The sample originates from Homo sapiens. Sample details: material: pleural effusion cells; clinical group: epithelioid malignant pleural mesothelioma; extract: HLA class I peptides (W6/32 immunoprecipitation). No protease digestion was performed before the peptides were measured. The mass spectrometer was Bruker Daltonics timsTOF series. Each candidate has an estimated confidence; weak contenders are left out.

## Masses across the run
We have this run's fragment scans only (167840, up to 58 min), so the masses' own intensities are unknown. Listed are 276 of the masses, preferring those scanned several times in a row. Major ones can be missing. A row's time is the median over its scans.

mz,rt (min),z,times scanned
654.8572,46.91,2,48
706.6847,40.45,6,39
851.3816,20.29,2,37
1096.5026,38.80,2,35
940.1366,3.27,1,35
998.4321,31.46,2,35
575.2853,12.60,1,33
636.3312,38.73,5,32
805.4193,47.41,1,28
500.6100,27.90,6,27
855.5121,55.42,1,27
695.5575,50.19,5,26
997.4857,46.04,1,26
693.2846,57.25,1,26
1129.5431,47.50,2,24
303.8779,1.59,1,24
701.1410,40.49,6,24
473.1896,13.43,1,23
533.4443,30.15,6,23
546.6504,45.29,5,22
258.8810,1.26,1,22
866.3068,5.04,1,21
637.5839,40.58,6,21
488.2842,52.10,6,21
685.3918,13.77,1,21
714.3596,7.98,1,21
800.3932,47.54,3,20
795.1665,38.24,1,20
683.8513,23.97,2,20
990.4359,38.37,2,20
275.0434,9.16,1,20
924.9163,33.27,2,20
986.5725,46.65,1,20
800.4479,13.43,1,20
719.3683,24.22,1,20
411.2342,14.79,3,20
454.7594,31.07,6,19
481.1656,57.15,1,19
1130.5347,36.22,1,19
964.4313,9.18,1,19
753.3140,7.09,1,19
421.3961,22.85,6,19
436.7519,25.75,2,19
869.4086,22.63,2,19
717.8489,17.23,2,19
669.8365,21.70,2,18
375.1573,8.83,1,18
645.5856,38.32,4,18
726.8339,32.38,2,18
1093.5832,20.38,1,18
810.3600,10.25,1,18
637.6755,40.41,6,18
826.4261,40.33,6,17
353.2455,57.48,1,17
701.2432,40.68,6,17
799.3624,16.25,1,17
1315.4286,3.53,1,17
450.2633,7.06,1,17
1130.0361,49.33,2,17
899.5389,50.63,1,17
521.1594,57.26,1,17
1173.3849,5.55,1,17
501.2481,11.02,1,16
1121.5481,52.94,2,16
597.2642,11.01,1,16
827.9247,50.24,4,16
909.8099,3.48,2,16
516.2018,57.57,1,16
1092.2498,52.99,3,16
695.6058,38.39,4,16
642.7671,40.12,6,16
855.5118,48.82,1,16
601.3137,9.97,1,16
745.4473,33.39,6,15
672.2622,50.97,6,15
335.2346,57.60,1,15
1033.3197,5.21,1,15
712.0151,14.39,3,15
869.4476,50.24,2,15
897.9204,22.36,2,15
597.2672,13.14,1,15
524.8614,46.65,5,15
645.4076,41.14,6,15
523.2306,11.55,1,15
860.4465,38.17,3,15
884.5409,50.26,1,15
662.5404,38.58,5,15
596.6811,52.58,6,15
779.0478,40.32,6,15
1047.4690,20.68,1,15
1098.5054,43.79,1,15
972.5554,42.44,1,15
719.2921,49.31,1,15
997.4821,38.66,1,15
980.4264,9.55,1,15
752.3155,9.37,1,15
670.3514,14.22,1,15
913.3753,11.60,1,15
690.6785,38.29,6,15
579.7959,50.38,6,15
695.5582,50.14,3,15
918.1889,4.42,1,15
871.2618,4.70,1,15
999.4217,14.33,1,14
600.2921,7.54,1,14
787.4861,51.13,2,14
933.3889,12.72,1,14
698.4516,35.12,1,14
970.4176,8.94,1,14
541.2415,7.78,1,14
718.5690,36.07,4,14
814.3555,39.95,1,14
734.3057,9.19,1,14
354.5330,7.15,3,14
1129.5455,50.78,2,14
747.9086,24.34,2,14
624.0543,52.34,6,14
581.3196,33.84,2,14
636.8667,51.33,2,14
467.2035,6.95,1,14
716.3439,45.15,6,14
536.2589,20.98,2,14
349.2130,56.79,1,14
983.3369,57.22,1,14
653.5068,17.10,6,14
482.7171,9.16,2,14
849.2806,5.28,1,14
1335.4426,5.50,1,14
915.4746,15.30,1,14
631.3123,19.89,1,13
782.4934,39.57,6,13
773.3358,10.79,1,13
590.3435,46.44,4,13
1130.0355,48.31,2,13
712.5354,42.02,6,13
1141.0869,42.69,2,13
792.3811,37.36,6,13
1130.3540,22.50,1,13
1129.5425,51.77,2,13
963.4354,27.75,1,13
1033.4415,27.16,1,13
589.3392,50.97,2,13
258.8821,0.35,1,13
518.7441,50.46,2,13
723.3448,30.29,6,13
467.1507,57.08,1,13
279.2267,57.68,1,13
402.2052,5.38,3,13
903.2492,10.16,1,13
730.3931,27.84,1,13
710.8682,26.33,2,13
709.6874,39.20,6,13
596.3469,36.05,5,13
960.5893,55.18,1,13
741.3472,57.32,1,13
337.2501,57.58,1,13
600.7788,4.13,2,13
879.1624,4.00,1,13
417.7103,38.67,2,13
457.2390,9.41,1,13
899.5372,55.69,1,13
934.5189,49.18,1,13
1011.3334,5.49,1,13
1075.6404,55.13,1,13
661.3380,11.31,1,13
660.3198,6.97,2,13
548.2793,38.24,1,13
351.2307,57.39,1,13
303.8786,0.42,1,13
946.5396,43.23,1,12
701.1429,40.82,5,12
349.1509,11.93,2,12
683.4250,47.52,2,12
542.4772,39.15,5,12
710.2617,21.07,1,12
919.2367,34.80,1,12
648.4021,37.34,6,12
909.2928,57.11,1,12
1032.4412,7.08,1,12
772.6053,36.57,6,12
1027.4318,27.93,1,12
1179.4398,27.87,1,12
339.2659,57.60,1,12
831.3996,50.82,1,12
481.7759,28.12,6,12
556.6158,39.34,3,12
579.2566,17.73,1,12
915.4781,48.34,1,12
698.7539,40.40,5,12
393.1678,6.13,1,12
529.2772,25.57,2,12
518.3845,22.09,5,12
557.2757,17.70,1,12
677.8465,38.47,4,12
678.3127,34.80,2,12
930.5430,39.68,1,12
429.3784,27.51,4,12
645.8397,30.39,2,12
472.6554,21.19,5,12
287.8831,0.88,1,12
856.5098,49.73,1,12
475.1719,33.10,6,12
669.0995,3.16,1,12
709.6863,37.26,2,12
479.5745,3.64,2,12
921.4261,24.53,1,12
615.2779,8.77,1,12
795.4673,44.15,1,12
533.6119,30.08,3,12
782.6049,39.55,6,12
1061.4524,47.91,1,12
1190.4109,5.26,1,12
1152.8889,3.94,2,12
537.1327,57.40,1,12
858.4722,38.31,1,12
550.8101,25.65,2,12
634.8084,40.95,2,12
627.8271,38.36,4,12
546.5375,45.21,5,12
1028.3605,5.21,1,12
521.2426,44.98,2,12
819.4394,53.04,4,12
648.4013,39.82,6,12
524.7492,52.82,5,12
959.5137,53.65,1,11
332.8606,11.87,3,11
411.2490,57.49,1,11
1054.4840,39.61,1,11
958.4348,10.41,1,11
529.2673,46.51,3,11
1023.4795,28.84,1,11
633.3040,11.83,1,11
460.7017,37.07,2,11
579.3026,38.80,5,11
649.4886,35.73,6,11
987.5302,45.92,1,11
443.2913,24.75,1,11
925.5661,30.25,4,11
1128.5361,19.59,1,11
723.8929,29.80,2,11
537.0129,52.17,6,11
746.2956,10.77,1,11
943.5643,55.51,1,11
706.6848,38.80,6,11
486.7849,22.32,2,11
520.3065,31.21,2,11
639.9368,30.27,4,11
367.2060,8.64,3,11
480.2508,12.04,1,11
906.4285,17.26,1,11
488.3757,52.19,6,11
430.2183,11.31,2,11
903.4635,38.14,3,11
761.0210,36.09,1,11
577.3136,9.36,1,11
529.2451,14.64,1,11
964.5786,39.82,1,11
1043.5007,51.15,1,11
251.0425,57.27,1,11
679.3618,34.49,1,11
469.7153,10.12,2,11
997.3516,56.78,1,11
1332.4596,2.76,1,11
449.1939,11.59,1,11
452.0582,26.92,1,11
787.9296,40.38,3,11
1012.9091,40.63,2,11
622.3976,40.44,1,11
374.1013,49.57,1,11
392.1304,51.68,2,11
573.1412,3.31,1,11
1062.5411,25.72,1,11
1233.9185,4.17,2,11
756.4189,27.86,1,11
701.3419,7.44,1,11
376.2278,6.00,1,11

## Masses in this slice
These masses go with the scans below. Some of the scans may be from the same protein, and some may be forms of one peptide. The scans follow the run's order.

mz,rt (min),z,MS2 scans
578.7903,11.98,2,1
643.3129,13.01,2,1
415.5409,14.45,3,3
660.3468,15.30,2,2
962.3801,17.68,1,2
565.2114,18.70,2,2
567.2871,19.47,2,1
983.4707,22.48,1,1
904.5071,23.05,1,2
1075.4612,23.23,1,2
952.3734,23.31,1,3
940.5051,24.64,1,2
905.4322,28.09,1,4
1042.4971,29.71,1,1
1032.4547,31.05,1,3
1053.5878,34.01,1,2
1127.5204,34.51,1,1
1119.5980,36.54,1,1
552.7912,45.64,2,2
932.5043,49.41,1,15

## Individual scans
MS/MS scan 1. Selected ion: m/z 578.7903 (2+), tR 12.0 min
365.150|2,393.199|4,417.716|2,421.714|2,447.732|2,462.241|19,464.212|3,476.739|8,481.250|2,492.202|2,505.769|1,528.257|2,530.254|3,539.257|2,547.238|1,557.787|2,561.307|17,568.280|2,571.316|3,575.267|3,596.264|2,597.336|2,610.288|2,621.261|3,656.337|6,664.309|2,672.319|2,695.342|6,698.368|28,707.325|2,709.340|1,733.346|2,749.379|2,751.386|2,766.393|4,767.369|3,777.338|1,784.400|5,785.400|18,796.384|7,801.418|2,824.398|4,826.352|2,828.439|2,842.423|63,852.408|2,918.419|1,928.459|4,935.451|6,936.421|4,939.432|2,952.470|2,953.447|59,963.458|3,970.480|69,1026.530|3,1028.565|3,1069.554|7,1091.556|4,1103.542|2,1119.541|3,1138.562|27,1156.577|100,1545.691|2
Proposed sequence: SVQGSHVTRW
ID confidence: 0.99
Protein: SEC14-like protein 1 (SEC14L1, Q92503)
Explained peaks: y6^2 (393.199) | y7^2 (421.714) | y3 (462.241) | b9^2 (476.739) | y4 (561.307) | a6 (568.280) | b6 (596.264) | b7 (695.342) | y5 (698.368) | y6-H2O (767.369) | y6 (785.400) | b8 (796.384) | y7-H2O (824.398) | y7 (842.423) | b9-NH3 (935.451) | b9 (952.470) | y8-NH3 (953.447) | y8 (970.480) | y9 (1069.554) | precursor (1156.577)

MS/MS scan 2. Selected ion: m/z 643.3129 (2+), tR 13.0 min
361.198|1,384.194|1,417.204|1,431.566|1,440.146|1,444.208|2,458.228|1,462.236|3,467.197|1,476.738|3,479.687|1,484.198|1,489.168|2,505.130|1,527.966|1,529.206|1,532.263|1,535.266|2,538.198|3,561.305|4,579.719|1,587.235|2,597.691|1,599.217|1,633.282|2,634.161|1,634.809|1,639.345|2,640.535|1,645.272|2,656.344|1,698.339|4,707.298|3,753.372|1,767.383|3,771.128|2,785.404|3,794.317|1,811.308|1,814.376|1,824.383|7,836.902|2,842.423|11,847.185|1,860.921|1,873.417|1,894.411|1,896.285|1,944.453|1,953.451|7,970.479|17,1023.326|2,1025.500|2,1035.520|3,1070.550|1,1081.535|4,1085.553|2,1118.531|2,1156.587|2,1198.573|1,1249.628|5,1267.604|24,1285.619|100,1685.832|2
Relative to scan 1, the neutral mass is about 129.05 Da heavier. Shared peaks include that scan's y3, y4, y6, y7 and y8. Moved by the same mass: that scan's b7 to 824.383 (b8 here), b9 to 1081.535 (b10 here).
Proposed sequence: ESVQGSHVTRW
ID confidence: 0.99
Protein: SEC14-like protein 1 (SEC14L1, Q92503)
Explained peaks: y2 (361.198) | y6-H2O^2 (384.194) | b4 (444.208) | y3 (462.236) | y8-H2O^2 (476.738) | b5-NH3 (484.198) | b10-H2O^2 (532.263) | y9^2 (535.266) | y4 (561.305) | precursor-NH3^2 (634.809) | b7-H2O (707.298) | y6-H2O (767.383) | y6 (785.404) | b8 (824.383) | y7 (842.423) | y8-NH3 (953.451) | y8 (970.479) | b10 (1081.535) | y10 (1156.587) | precursor (1285.619)

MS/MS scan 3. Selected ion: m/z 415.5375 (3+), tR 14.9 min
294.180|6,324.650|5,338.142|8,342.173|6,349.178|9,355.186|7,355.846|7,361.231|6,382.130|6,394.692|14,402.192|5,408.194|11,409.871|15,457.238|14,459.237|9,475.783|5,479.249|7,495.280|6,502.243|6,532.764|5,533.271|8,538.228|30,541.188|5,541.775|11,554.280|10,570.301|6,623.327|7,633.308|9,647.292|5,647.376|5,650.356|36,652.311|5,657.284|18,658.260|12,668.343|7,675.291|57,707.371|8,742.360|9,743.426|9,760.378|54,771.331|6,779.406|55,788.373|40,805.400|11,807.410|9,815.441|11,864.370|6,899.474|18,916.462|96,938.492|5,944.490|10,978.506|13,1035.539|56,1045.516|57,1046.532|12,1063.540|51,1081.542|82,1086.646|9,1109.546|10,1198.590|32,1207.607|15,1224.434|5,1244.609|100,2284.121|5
Proposed sequence: HEDRHIKFY
ID confidence: 0.99
Protein: Striatin (STRN, O43815)
Explained peaks: b5^2 (338.142) | b3 (382.130) | b6^2 (394.692) | precursor-NH3^3 (409.871) | y3 (457.238) | b4 (538.228) | y8^2 (554.280) | a5 (647.292) | b5-H2O (657.284) | b5-NH3 (658.260) | b5 (675.291) | y5 (707.371) | a6 (760.378) | b6-NH3 (771.331) | b6 (788.373) | b7 (916.462) | y7 (978.506) | a8 (1035.539) | b8-H2O (1045.516) | b8-NH3 (1046.532) | b8 (1063.540) | precursor (1244.609)

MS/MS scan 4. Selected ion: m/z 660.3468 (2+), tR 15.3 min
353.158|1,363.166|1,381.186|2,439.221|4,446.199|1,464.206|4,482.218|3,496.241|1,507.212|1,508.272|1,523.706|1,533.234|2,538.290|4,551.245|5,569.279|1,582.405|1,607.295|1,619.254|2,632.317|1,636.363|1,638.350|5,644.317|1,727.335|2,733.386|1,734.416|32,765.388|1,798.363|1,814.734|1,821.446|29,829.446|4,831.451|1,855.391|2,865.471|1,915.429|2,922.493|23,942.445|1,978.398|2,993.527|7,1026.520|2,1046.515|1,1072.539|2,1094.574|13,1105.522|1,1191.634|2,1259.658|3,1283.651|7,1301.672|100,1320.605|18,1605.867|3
Proposed sequence: QPTATSPVVYTR
ID confidence: 0.99
Protein: Nuclear pore complex protein Nup153 (NUP153, P49790)
Explained peaks: y3 (439.221) | b5-NH3 (482.218) | y4 (538.290) | y6 (734.416) | y7 (821.446) | y8 (922.493) | y9 (993.527) | b10-H2O (1026.520) | y10 (1094.574) | y11 (1191.634)

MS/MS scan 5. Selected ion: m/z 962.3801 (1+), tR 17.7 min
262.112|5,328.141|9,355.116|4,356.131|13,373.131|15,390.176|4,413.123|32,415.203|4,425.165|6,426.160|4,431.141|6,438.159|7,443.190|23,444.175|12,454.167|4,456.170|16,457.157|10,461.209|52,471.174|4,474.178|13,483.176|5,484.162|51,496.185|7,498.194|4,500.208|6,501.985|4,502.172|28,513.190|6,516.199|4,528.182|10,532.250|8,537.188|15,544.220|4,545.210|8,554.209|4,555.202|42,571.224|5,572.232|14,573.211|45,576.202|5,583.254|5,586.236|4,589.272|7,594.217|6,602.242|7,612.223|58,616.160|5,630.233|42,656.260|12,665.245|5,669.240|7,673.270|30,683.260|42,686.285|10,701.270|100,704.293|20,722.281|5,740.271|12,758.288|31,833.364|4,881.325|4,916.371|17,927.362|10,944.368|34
Proposed sequence: EEDGAAGAGW
ID confidence: 0.99
Protein: Metal transporter CNNM3 (CNNM3, Q8NE01)
Explained peaks: y2 (262.112) | int. EDGA (373.131) | y4 (390.176) | b4 (431.141) | y5 (461.209) | a5 (474.178) | b5-H2O (484.162) | b5 (502.172) | y6 (532.250) | a6 (545.210) | b6-H2O (555.202) | b6 (573.211) | y7 (589.272) | a7 (602.242) | b7-H2O (612.223) | b7 (630.233) | a8 (673.270) | b8-H2O (683.260) | y8-H2O (686.285) | b8 (701.270) | y8 (704.293) | b9-H2O (740.271) | b9 (758.288) | precursor-H2O (944.368)

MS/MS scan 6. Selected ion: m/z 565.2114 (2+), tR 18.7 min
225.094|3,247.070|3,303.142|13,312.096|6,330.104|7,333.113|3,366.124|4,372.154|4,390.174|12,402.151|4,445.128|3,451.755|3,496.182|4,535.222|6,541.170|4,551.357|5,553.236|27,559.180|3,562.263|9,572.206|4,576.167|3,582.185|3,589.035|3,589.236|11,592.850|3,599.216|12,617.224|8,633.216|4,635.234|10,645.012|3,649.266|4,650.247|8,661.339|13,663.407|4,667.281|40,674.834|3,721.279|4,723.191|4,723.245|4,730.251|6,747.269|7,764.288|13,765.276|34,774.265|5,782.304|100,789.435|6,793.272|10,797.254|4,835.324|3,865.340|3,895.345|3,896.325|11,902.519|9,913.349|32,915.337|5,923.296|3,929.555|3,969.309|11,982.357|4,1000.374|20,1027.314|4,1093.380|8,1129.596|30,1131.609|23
Proposed sequence: ESMDNYSHF
ID confidence: 0.99
Protein: Ankycorbin (RAI14, Q9P0K7)
Explained peaks: int. SH (225.094) | int. MD (247.070) | y2 (303.142) | y3 (390.174) | y4-H2O (535.222) | y4 (553.236) | b5-H2O (559.180) | y5-H2O (649.266) | y5-NH3 (650.247) | y5 (667.281) | y6-H2O (764.288) | y6-NH3 (765.276) | y6 (782.304) | y7-NH3 (896.325) | y7 (913.349) | y8-H2O (982.357) | y8 (1000.374)

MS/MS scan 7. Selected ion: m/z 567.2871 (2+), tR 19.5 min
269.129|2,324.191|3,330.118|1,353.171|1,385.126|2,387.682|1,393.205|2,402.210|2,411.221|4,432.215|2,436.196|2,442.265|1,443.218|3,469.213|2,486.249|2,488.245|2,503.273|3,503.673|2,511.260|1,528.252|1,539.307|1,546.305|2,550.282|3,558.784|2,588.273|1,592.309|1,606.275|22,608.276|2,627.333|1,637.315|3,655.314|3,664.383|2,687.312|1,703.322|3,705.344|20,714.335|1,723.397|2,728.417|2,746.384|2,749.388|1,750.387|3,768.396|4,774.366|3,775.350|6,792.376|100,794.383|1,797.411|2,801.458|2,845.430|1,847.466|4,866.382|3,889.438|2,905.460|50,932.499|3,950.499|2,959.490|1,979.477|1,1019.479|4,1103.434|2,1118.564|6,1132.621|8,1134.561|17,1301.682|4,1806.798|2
Proposed sequence: EVISVYRMH
ID confidence: 0.99
Protein: Ankycorbin (RAI14, Q9P0K7)
Explained peaks: b3-H2O (324.191) | y5^2 (353.171) | y6-H2O^2 (387.682) | b4-H2O (411.221) | y3 (443.218) | int. VYRM (550.282) | precursor-NH3^2 (558.784) | y4-H2O (588.273) | y4 (606.275) | y5 (705.344) | y6-H2O (774.366) | y6-NH3 (775.350) | y6 (792.376) | b7 (847.466) | y7 (905.460)

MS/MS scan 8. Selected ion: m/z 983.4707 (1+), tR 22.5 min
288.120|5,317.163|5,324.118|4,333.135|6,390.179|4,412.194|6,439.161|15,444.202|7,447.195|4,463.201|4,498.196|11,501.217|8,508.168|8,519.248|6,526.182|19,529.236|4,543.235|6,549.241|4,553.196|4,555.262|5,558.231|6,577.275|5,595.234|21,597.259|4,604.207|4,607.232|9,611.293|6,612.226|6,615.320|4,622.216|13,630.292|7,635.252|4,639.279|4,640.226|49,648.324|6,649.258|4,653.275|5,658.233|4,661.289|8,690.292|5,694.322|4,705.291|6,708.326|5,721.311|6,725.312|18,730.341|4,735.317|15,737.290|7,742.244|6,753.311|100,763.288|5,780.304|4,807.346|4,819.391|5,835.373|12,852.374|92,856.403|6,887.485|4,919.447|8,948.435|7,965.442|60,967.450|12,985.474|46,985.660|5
Proposed sequence: DHADSNIVI
ID confidence: 0.99
Protein: Ras-related protein Rab-11B (RAB11B, Q15907) (or a close relative)
Explained peaks: b4 (439.161) | a5 (498.196) | b5-H2O (508.168) | b5 (526.182) | a6 (612.226) | b6-H2O (622.216) | b6 (640.226) | a7 (725.312) | b7 (753.311) | b8 (852.374) | precursor-H2O (965.442)

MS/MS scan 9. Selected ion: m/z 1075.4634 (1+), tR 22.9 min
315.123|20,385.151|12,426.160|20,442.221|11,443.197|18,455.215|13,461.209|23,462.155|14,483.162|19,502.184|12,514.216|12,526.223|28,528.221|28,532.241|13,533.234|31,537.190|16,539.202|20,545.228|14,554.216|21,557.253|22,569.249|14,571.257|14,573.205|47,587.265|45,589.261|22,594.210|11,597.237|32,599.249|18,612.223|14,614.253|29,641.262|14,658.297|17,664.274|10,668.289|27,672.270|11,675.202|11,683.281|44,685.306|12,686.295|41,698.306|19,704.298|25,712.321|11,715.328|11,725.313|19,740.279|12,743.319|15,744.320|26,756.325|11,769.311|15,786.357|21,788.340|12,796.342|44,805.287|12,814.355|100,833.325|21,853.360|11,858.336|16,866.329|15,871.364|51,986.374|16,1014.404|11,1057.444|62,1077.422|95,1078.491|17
Against scan 5, the neutral mass is about 113.08 Da heavier. The peaks in common include that scan's y5, y6, y7 and y8. Shifted by that mass: scan 5's b6 to 686.295 (b7 here), b7 to 743.319 (b8 here), b8 to 814.355 (b9 here), b9 to 871.364 (b10 here).
Proposed sequence: LEEDGAAGAGW
ID confidence: 0.99
Protein: Metal transporter CNNM3 (CNNM3, Q8NE01)
Explained peaks: int. DGAA (315.123) | y5 (461.209) | b5-H2O (526.223) | y6 (532.241) | y7 (589.261) | b6-H2O (597.237) | a7 (658.297) | b7-H2O (668.289) | b7 (686.295) | y8 (704.298) | a8 (715.328) | b8-H2O (725.313) | b8 (743.319) | a9 (786.357) | b9-H2O (796.342) | b9 (814.355) | y9 (833.325) | b10-H2O (853.360) | b10 (871.364) | precursor-H2O (1057.444)

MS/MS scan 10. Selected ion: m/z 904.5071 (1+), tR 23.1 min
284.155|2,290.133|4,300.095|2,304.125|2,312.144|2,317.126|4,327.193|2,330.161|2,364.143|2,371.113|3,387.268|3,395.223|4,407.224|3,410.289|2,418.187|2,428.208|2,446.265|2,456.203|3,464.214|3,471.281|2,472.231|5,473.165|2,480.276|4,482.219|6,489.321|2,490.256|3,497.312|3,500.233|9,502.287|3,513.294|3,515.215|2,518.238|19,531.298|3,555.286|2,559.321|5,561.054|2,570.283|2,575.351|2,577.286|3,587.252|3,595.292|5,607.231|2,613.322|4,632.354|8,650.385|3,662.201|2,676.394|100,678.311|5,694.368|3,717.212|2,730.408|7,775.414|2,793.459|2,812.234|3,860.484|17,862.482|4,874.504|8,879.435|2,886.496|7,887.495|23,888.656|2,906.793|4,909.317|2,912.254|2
Proposed sequence: IDTSTIVR
ID confidence: 0.98
Protein: Striatin (STRN, O43815)
Explained peaks: int. TST (290.133) | b3 (330.161) | y3 (387.268) | y4-NH3 (471.281) | b5-H2O (500.233) | b5 (518.238) | y5 (575.351) | b6-H2O (613.322) | y6 (676.394) | b7 (730.408) | precursor-H2O (886.496) | precursor-NH3 (887.495)

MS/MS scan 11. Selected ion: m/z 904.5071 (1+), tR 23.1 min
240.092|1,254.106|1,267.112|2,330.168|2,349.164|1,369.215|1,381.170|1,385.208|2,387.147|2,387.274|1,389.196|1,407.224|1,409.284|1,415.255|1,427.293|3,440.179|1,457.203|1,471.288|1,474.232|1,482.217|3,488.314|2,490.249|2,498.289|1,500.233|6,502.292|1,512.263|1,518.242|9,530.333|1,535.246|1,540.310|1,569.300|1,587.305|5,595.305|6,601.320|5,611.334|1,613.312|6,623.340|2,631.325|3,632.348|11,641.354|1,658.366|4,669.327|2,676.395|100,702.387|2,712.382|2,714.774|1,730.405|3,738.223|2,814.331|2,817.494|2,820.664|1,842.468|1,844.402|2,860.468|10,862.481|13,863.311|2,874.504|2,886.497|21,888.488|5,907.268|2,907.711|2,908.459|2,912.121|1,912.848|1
Same precursor as scan 10 and at about the same time. Recurring here: scan 10's b3, b5, b7, y3 and y6.
Proposed sequence: IDTSTIVR
ID confidence: 0.99
Protein: Striatin (STRN, O43815)
Explained peaks: b3 (330.168) | y3 (387.274) | y4-NH3 (471.288) | y4 (488.314) | a5 (490.249) | b5-H2O (500.233) | b5 (518.242) | b6-H2O (613.312) | b6 (631.325) | y6-H2O (658.366) | y6 (676.395) | b7-H2O (712.382) | b7 (730.405) | precursor-H2O (886.497)

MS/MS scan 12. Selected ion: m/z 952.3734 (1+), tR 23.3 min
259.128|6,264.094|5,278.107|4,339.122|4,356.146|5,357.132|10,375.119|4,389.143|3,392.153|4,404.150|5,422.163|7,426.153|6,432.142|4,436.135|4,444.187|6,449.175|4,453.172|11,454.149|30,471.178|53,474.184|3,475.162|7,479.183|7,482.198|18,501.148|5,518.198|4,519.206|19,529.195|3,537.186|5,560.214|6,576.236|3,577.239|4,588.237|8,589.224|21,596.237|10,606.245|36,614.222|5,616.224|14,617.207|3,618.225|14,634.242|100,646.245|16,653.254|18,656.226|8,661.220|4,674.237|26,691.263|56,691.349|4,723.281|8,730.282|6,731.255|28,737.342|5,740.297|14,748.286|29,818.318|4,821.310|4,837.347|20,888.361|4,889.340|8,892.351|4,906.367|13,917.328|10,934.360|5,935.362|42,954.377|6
Proposed sequence: DPSGNYGGW
ID confidence: 0.99
Protein: Proteasome subunit alpha type-4 (PSMA4, P25789)
Explained peaks: int. NY (278.107) | b4-H2O (339.122) | b4 (357.132) | int. GNYG (392.153) | int. SGNY (422.163) | b5-H2O (453.172) | b5-NH3 (454.149) | b5 (471.178) | y4 (482.198) | int. PSGNYG (576.236) | y5 (596.237) | a6 (606.245) | b6-H2O (616.224) | b6-NH3 (617.207) | b6 (634.242) | y6 (653.254) | b7-NH3 (674.237) | b7 (691.263) | y7-NH3 (723.281) | b8-H2O (730.282) | b8-NH3 (731.255) | y7 (740.297) | b8 (748.286) | y8 (837.347) | precursor-H2O (934.360) | precursor-NH3 (935.362)

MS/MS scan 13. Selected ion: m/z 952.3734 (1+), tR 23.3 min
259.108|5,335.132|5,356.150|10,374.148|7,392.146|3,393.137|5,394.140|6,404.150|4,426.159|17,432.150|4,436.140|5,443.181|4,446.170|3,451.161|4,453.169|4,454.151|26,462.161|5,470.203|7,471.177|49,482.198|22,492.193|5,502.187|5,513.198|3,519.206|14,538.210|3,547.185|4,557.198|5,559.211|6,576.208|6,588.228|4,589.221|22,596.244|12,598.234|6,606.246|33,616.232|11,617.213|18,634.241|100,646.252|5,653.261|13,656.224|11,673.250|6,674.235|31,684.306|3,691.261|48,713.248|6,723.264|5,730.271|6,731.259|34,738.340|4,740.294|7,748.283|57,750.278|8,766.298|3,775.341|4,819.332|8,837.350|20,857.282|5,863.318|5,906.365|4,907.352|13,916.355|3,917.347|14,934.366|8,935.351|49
The same precursor as scan 12 and at about the same time. Recurring here: that scan's b6, b7, b8, y4, y5, y6, y7 and y8.
Proposed sequence: DPSGNYGGW
ID confidence: 0.99
Protein: Proteasome subunit alpha type-4 (PSMA4, P25789)
Explained peaks: int. GNY (335.132) | int. PSGN (356.150) | a5 (443.181) | b5-H2O (453.169) | b5-NH3 (454.151) | b5 (471.177) | y4 (482.198) | y5 (596.244) | a6 (606.246) | b6-H2O (616.232) | b6-NH3 (617.213) | b6 (634.241) | y6 (653.261) | b7-H2O (673.250) | b7-NH3 (674.235) | b7 (691.261) | y7-NH3 (723.264) | b8-H2O (730.271) | b8-NH3 (731.259) | y7 (740.294) | b8 (748.283) | y8-H2O (819.332) | y8 (837.350) | precursor-H2O (934.366) | precursor-NH3 (935.351)

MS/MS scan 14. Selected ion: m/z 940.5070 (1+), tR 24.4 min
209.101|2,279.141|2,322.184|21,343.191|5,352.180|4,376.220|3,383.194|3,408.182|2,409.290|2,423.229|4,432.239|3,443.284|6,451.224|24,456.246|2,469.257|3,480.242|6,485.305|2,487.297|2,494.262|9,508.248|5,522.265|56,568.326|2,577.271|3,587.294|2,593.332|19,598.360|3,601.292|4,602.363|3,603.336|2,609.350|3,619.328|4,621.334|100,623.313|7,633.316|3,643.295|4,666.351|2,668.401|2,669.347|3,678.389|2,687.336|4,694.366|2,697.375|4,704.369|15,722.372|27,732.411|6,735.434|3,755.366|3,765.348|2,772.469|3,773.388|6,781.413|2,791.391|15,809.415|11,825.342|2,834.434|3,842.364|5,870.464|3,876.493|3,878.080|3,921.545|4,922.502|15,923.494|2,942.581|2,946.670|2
Proposed sequence: AHLEAVTSL
ID confidence: 0.99
Protein: Striatin (STRN, O43815)
Explained peaks: b2 (209.101) | b3 (322.184) | a4 (423.229) | b4 (451.224) | b5 (522.265) | a6 (593.332) | b6-H2O (603.336) | y6 (619.328) | b6 (621.334) | b7-H2O (704.369) | b7 (722.372) | y7 (732.411) | a8 (781.413) | b8-H2O (791.391) | b8 (809.415) | precursor-H2O (922.502) | precursor-NH3 (923.494)

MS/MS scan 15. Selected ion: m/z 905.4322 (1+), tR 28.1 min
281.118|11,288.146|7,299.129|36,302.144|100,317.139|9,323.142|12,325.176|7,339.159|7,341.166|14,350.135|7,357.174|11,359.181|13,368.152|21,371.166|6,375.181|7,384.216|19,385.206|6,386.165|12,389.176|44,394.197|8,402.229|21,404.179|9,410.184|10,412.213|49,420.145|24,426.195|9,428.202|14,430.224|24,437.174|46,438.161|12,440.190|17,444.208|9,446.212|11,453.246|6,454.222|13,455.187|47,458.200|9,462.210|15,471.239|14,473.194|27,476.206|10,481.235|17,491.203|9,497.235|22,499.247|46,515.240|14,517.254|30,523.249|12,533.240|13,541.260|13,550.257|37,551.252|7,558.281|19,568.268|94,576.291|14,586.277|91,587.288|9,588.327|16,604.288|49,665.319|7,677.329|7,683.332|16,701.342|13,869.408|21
Proposed sequence: AASSISSPW
ID confidence: 0.99
Protein: Voltage-gated monoatomic cation channel TMEM109 (TMEM109, Q9BVC6)
Explained peaks: int. SSI (288.146) | b4-H2O (299.129) | y2 (302.144) | b4 (317.139) | int. ASSI (359.181) | y3-H2O (371.166) | int. SSIS (375.181) | int. ISSP (385.206) | y3 (389.176) | a5 (402.229) | b5-H2O (412.213) | b5 (430.224) | y4-H2O (458.200) | y4 (476.206) | b6-H2O (499.247) | b6 (517.254) | a7 (576.291) | b7-H2O (586.277) | b7-H2O 13C (587.288) | b7 (604.288) | b8-H2O (683.332) | b8 (701.342)

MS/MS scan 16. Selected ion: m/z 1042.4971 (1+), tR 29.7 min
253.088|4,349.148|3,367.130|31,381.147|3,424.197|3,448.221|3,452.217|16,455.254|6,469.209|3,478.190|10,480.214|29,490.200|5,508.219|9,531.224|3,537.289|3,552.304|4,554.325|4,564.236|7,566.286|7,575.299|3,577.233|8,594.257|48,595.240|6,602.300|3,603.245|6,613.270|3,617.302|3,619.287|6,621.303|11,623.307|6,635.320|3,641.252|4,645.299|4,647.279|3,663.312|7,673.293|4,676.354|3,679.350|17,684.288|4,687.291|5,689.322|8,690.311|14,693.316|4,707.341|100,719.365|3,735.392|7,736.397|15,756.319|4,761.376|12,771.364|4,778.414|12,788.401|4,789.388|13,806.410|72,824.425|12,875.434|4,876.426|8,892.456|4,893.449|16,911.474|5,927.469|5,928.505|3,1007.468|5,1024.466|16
Proposed sequence: DHNINLVSM
ID confidence: 0.99
Protein: Rho GTPase-activating protein 5 (ARHGAP5, Q13017)
Explained peaks: b2 (253.088) | b3 (367.130) | a4 (452.217) | int. NINL (455.254) | b4 (480.214) | b5-NH3 (577.233) | b5 (594.257) | y6 (676.354) | a6 (679.350) | b6-H2O (689.322) | b6-NH3 (690.311) | b6 (707.341) | a7 (778.414) | b7-H2O (788.401) | b7-NH3 (789.388) | b7 (806.410) | b8-H2O (875.434) | b8-NH3 (876.426) | b8 (893.449) | y8 (927.469) | precursor-H2O (1024.466)

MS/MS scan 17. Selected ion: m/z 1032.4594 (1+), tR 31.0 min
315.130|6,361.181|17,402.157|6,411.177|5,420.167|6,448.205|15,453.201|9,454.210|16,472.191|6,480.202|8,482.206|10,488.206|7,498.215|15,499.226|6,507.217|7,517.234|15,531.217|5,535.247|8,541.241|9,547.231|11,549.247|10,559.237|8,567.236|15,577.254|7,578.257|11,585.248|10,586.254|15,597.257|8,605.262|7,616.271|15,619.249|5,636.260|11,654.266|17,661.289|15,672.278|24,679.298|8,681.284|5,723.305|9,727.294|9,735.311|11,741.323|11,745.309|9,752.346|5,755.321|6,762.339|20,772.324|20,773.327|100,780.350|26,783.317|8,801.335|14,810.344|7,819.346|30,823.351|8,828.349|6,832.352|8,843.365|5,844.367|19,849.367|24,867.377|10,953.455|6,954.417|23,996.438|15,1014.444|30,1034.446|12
Proposed sequence: NVFSSSGTSF
ID confidence: 0.99
Protein: Nuclear pore complex protein Nup153 (NUP153, P49790)
Explained peaks: b3 (361.181) | y5-H2O (480.202) | y5 (498.215) | y5 13C (499.226) | b5-H2O (517.234) | b5 (535.247) | y6-H2O (567.236) | y6 (585.248) | y7-H2O (654.266) | b7-H2O (661.289) | y7 (672.278) | b7 (679.298) | a8 (752.346) | b8-H2O (762.339) | b8 (780.350) | y8-H2O (801.335) | y8 (819.346) | b9-H2O (849.367) | b9 (867.377) | precursor-H2O (1014.444)

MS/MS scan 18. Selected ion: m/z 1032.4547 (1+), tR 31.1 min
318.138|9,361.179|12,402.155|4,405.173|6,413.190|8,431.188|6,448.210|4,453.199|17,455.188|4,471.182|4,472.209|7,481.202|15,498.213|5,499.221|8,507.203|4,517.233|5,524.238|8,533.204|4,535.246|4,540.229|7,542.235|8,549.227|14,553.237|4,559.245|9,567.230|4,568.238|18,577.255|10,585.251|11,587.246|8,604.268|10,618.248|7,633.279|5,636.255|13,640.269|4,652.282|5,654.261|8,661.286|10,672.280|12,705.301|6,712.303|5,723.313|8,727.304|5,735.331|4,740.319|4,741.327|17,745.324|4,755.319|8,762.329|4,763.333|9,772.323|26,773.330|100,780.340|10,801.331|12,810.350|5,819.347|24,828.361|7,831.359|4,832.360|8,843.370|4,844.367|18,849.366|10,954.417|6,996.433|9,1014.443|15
The same precursor as scan 17 and at about the same time. Recurring here: scan 17's b3, b5, b8, y5, y6, y7 and y8.
Proposed sequence: NVFSSSGTSF
ID confidence: 0.99
Protein: Nuclear pore complex protein Nup153 (NUP153, P49790)
Explained peaks: b3 (361.179) | b4 (448.210) | y5 (498.213) | b5-H2O (517.233) | b5 (535.246) | y6-H2O (567.230) | y6 (585.251) | b6-H2O (604.268) | y7-H2O (654.261) | b7-H2O (661.286) | y7 (672.280) | b8-H2O (762.329) | b8-NH3 (763.333) | b8 (780.340) | y8-H2O (801.331) | y8 (819.347) | b9-H2O (849.366) | precursor-H2O (1014.443)
Probably mixed in: STAPGYYSW [z=1] - y3 (455.188) | b6 (577.255) | y4 (618.248) | b7 (740.319) | y6 (772.323)

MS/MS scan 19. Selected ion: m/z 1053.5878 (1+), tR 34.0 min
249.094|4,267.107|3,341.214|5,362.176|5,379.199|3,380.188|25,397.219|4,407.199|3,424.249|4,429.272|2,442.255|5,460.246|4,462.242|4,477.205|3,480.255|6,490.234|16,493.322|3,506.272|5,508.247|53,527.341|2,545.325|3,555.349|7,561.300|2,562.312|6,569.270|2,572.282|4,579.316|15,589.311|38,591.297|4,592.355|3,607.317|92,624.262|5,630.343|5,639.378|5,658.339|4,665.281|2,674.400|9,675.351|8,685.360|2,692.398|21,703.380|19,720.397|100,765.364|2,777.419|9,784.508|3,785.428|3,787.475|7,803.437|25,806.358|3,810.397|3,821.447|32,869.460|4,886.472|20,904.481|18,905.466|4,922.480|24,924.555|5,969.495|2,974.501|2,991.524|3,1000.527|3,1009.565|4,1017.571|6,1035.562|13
Proposed sequence: EHLQVITTL
ID confidence: 0.99
Protein: Ankycorbin (RAI14, Q9P0K7)
Explained peaks: b2 (267.107) | int. LQV (341.214) | int. HLQ (379.199) | b3 (380.188) | y4-H2O (429.272) | int. QVIT (442.255) | a4 (480.255) | b4-H2O (490.234) | b4 (508.247) | a5 (579.316) | b5-H2O (589.311) | b5 (607.317) | y6 (674.400) | a6 (692.398) | b6-NH3 (703.380) | b6 (720.397) | y7 (787.475) | b7-H2O (803.437) | b7 (821.447) | b8-H2O (904.481) | b8-NH3 (905.466) | b8 (922.480) | y8 (924.555) | precursor-H2O (1035.562)

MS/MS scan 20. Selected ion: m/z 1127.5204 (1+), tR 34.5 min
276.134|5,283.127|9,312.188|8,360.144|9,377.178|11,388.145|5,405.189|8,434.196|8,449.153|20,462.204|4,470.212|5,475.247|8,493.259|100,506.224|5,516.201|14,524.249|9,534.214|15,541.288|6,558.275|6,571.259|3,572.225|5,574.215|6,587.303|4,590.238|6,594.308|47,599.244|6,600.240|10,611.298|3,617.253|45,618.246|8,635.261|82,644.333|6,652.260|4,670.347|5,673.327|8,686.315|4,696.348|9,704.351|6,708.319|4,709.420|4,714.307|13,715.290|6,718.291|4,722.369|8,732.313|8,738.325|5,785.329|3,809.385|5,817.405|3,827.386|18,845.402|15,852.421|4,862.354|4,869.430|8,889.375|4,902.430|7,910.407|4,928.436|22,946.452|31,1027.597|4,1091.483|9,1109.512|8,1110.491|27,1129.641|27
Proposed sequence: EEFQTPITY
ID confidence: 0.99
Protein: Transcription elongation factor 1 homolog (ELOF1, P60002)
Explained peaks: int. FQ (276.134) | y2 (283.127) | int. TPI (312.188) | int. FQT (377.178) | y4-H2O (475.247) | y4 (493.259) | a4 (506.224) | b4-H2O (516.201) | b4 (534.214) | y5 (594.308) | b5-H2O (617.253) | b5-NH3 (618.246) | b5 (635.261) | y6-H2O (704.351) | b6-H2O (714.307) | b6-NH3 (715.290) | y6 (722.369) | b6 (732.313) | a7 (817.405) | b7-H2O (827.386) | b7 (845.402) | y7-NH3 (852.421) | y7 (869.430) | b8-H2O (928.436) | b8 (946.452) | precursor-H2O (1109.512) | precursor-NH3 (1110.491)

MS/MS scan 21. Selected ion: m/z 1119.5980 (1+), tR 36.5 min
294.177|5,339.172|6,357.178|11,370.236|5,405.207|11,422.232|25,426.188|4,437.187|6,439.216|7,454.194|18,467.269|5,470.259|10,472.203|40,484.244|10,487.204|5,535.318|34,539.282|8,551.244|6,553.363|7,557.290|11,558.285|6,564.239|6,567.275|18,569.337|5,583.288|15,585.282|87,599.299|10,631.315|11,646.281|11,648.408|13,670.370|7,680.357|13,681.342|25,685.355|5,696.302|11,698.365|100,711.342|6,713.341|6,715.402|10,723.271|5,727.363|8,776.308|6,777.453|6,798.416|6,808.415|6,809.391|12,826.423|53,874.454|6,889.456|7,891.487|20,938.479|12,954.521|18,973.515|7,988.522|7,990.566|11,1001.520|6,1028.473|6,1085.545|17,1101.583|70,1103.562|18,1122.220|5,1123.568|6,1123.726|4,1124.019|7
Proposed sequence: EVNELLQKF
ID confidence: 0.99
Protein: Ankycorbin (RAI14, Q9P0K7)
Explained peaks: y2 (294.177) | int. NEL (357.178) | int. LQK (370.236) | y3 (422.232) | b4-H2O (454.194) | int. NELL (470.259) | b4 (472.203) | y4 (535.318) | a5 (557.290) | a5 13C (558.285) | b5-H2O (567.275) | b5 (585.282) | y5 (648.408) | a6 (670.370) | b6-H2O (680.357) | b6-NH3 (681.342) | b6 (698.365) | y6 (777.453) | b7-H2O (808.415) | b7-NH3 (809.391) | b7 (826.423) | y7-NH3 (874.454) | y7 (891.487) | b8 (954.521) | y8-NH3 (973.515) | y8 (990.566) | precursor-H2O (1101.583)

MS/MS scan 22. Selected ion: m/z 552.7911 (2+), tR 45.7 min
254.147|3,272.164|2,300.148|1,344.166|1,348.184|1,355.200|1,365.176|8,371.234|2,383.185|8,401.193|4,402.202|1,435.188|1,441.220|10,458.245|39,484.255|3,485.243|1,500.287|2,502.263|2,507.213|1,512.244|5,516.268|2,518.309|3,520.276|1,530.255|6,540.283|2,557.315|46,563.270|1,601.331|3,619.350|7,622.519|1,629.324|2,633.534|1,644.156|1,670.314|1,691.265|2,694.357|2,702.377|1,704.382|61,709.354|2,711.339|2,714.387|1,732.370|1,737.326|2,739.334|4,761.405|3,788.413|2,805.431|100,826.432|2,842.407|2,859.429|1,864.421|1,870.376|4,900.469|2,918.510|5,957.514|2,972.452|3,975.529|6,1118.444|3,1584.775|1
Proposed sequence: EGITFVPRW
ID confidence: 0.99
Protein: SEC14-like protein 1 (SEC14L1, Q92503)
Explained peaks: a3 (272.164) | b3 (300.148) | y2-NH3 (344.166) | int. TFV (348.184) | b4-H2O (383.185) | b4 (401.193) | b4 13C (402.202) | y3-NH3 (441.220) | y3 (458.245) | int. FVPR (500.287) | b5-H2O (530.255) | y4-NH3 (540.283) | y4 (557.315) | b6-H2O (629.324) | y5 (704.382) | y6-NH3 (788.413) | y6 (805.431) | b8 (900.469) | y7 (918.510) | y8-H2O (957.514) | y8 (975.529)

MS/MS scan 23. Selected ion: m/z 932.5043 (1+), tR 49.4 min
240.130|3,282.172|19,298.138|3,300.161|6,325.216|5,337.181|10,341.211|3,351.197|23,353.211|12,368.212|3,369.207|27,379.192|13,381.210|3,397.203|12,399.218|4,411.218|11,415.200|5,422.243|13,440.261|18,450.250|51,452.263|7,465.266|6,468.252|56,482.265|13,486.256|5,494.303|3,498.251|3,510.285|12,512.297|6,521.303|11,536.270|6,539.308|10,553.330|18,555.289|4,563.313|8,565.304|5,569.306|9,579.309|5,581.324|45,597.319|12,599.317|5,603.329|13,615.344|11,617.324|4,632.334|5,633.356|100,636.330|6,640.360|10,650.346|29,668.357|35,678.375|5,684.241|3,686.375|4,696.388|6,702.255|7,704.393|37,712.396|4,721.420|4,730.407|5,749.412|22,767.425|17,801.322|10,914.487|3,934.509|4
Proposed sequence: EVAPALSVF
ID confidence: 0.99
Protein: Striatin (STRN, O43815)
Explained peaks: int. APA (240.130) | int. APAL (353.211) | a4 (369.207) | b4-H2O (379.192) | b4 (397.203) | y4 (465.266) | a6 (553.330) | b6-H2O (563.313) | b6 (581.324) | y6-H2O (615.344) | y6 (633.356) | a7 (640.360) | b7-H2O (650.346) | b7 (668.357) | y7-H2O (686.375) | y7 (704.393) | b8-H2O (749.412) | b8 (767.425) | precursor-H2O (914.487)

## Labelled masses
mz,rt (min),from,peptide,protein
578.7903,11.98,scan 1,SVQGSHVTRW,SEC14L1
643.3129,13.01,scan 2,ESVQGSHVTRW,SEC14L1
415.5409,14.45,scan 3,HEDRHIKFY,STRN
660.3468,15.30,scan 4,QPTATSPVVYTR,NUP153
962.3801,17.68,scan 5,EEDGAAGAGW,CNNM3
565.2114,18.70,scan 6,ESMDNYSHF,RAI14
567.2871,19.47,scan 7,EVISVYRMH,RAI14
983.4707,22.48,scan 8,DHADSNIVI,RAB11B (or a close relative)
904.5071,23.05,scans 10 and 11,IDTSTIVR,STRN
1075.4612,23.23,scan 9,LEEDGAAGAGW,CNNM3
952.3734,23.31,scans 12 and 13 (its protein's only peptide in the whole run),DPSGNYGGW,PSMA4 (rests on one peptide)
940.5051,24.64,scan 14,AHLEAVTSL,STRN
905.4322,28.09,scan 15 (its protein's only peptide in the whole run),AASSISSPW,TMEM109 (rests on one peptide)
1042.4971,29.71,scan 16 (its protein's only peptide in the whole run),DHNINLVSM,ARHGAP5 (rests on one peptide)
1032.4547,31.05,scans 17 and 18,NVFSSSGTSF,NUP153
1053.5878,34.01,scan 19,EHLQVITTL,RAI14
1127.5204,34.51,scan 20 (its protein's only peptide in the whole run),EEFQTPITY,ELOF1 (rests on one peptide)
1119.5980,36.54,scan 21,EVNELLQKF,RAI14
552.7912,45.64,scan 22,EGITFVPRW,SEC14L1
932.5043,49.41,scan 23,EVAPALSVF,STRN

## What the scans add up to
- Scans 1, 2 and 22: 3 peptides of SEC14-like protein 1 (SEC14L1, Q92503). These scans cover residues 173-181 and 618-628 of its 715 residues.
- Scans 3, 10, 11, 14 and 23: 4 peptides of Striatin (STRN, O43815). These scans cover residues 261-268, 600-608, 683-691 and 704-712 of its 780 residues.
- Scans 4, 17 and 18: 2 peptides of Nuclear pore complex protein Nup153 (NUP153, P49790). These scans cover residues 628-639 and 1453-1462 of its 1475 residues.
- Scans 5 and 9: 2 peptides of Metal transporter CNNM3 (CNNM3, Q8NE01). These scans cover residues 38-48 of its 707 residues.
- Scans 6, 7, 19 and 21: 4 peptides of Ankycorbin (RAI14, Q9P0K7). These scans cover residues 514-522, 732-740, 848-856 and 941-949 of its 980 residues.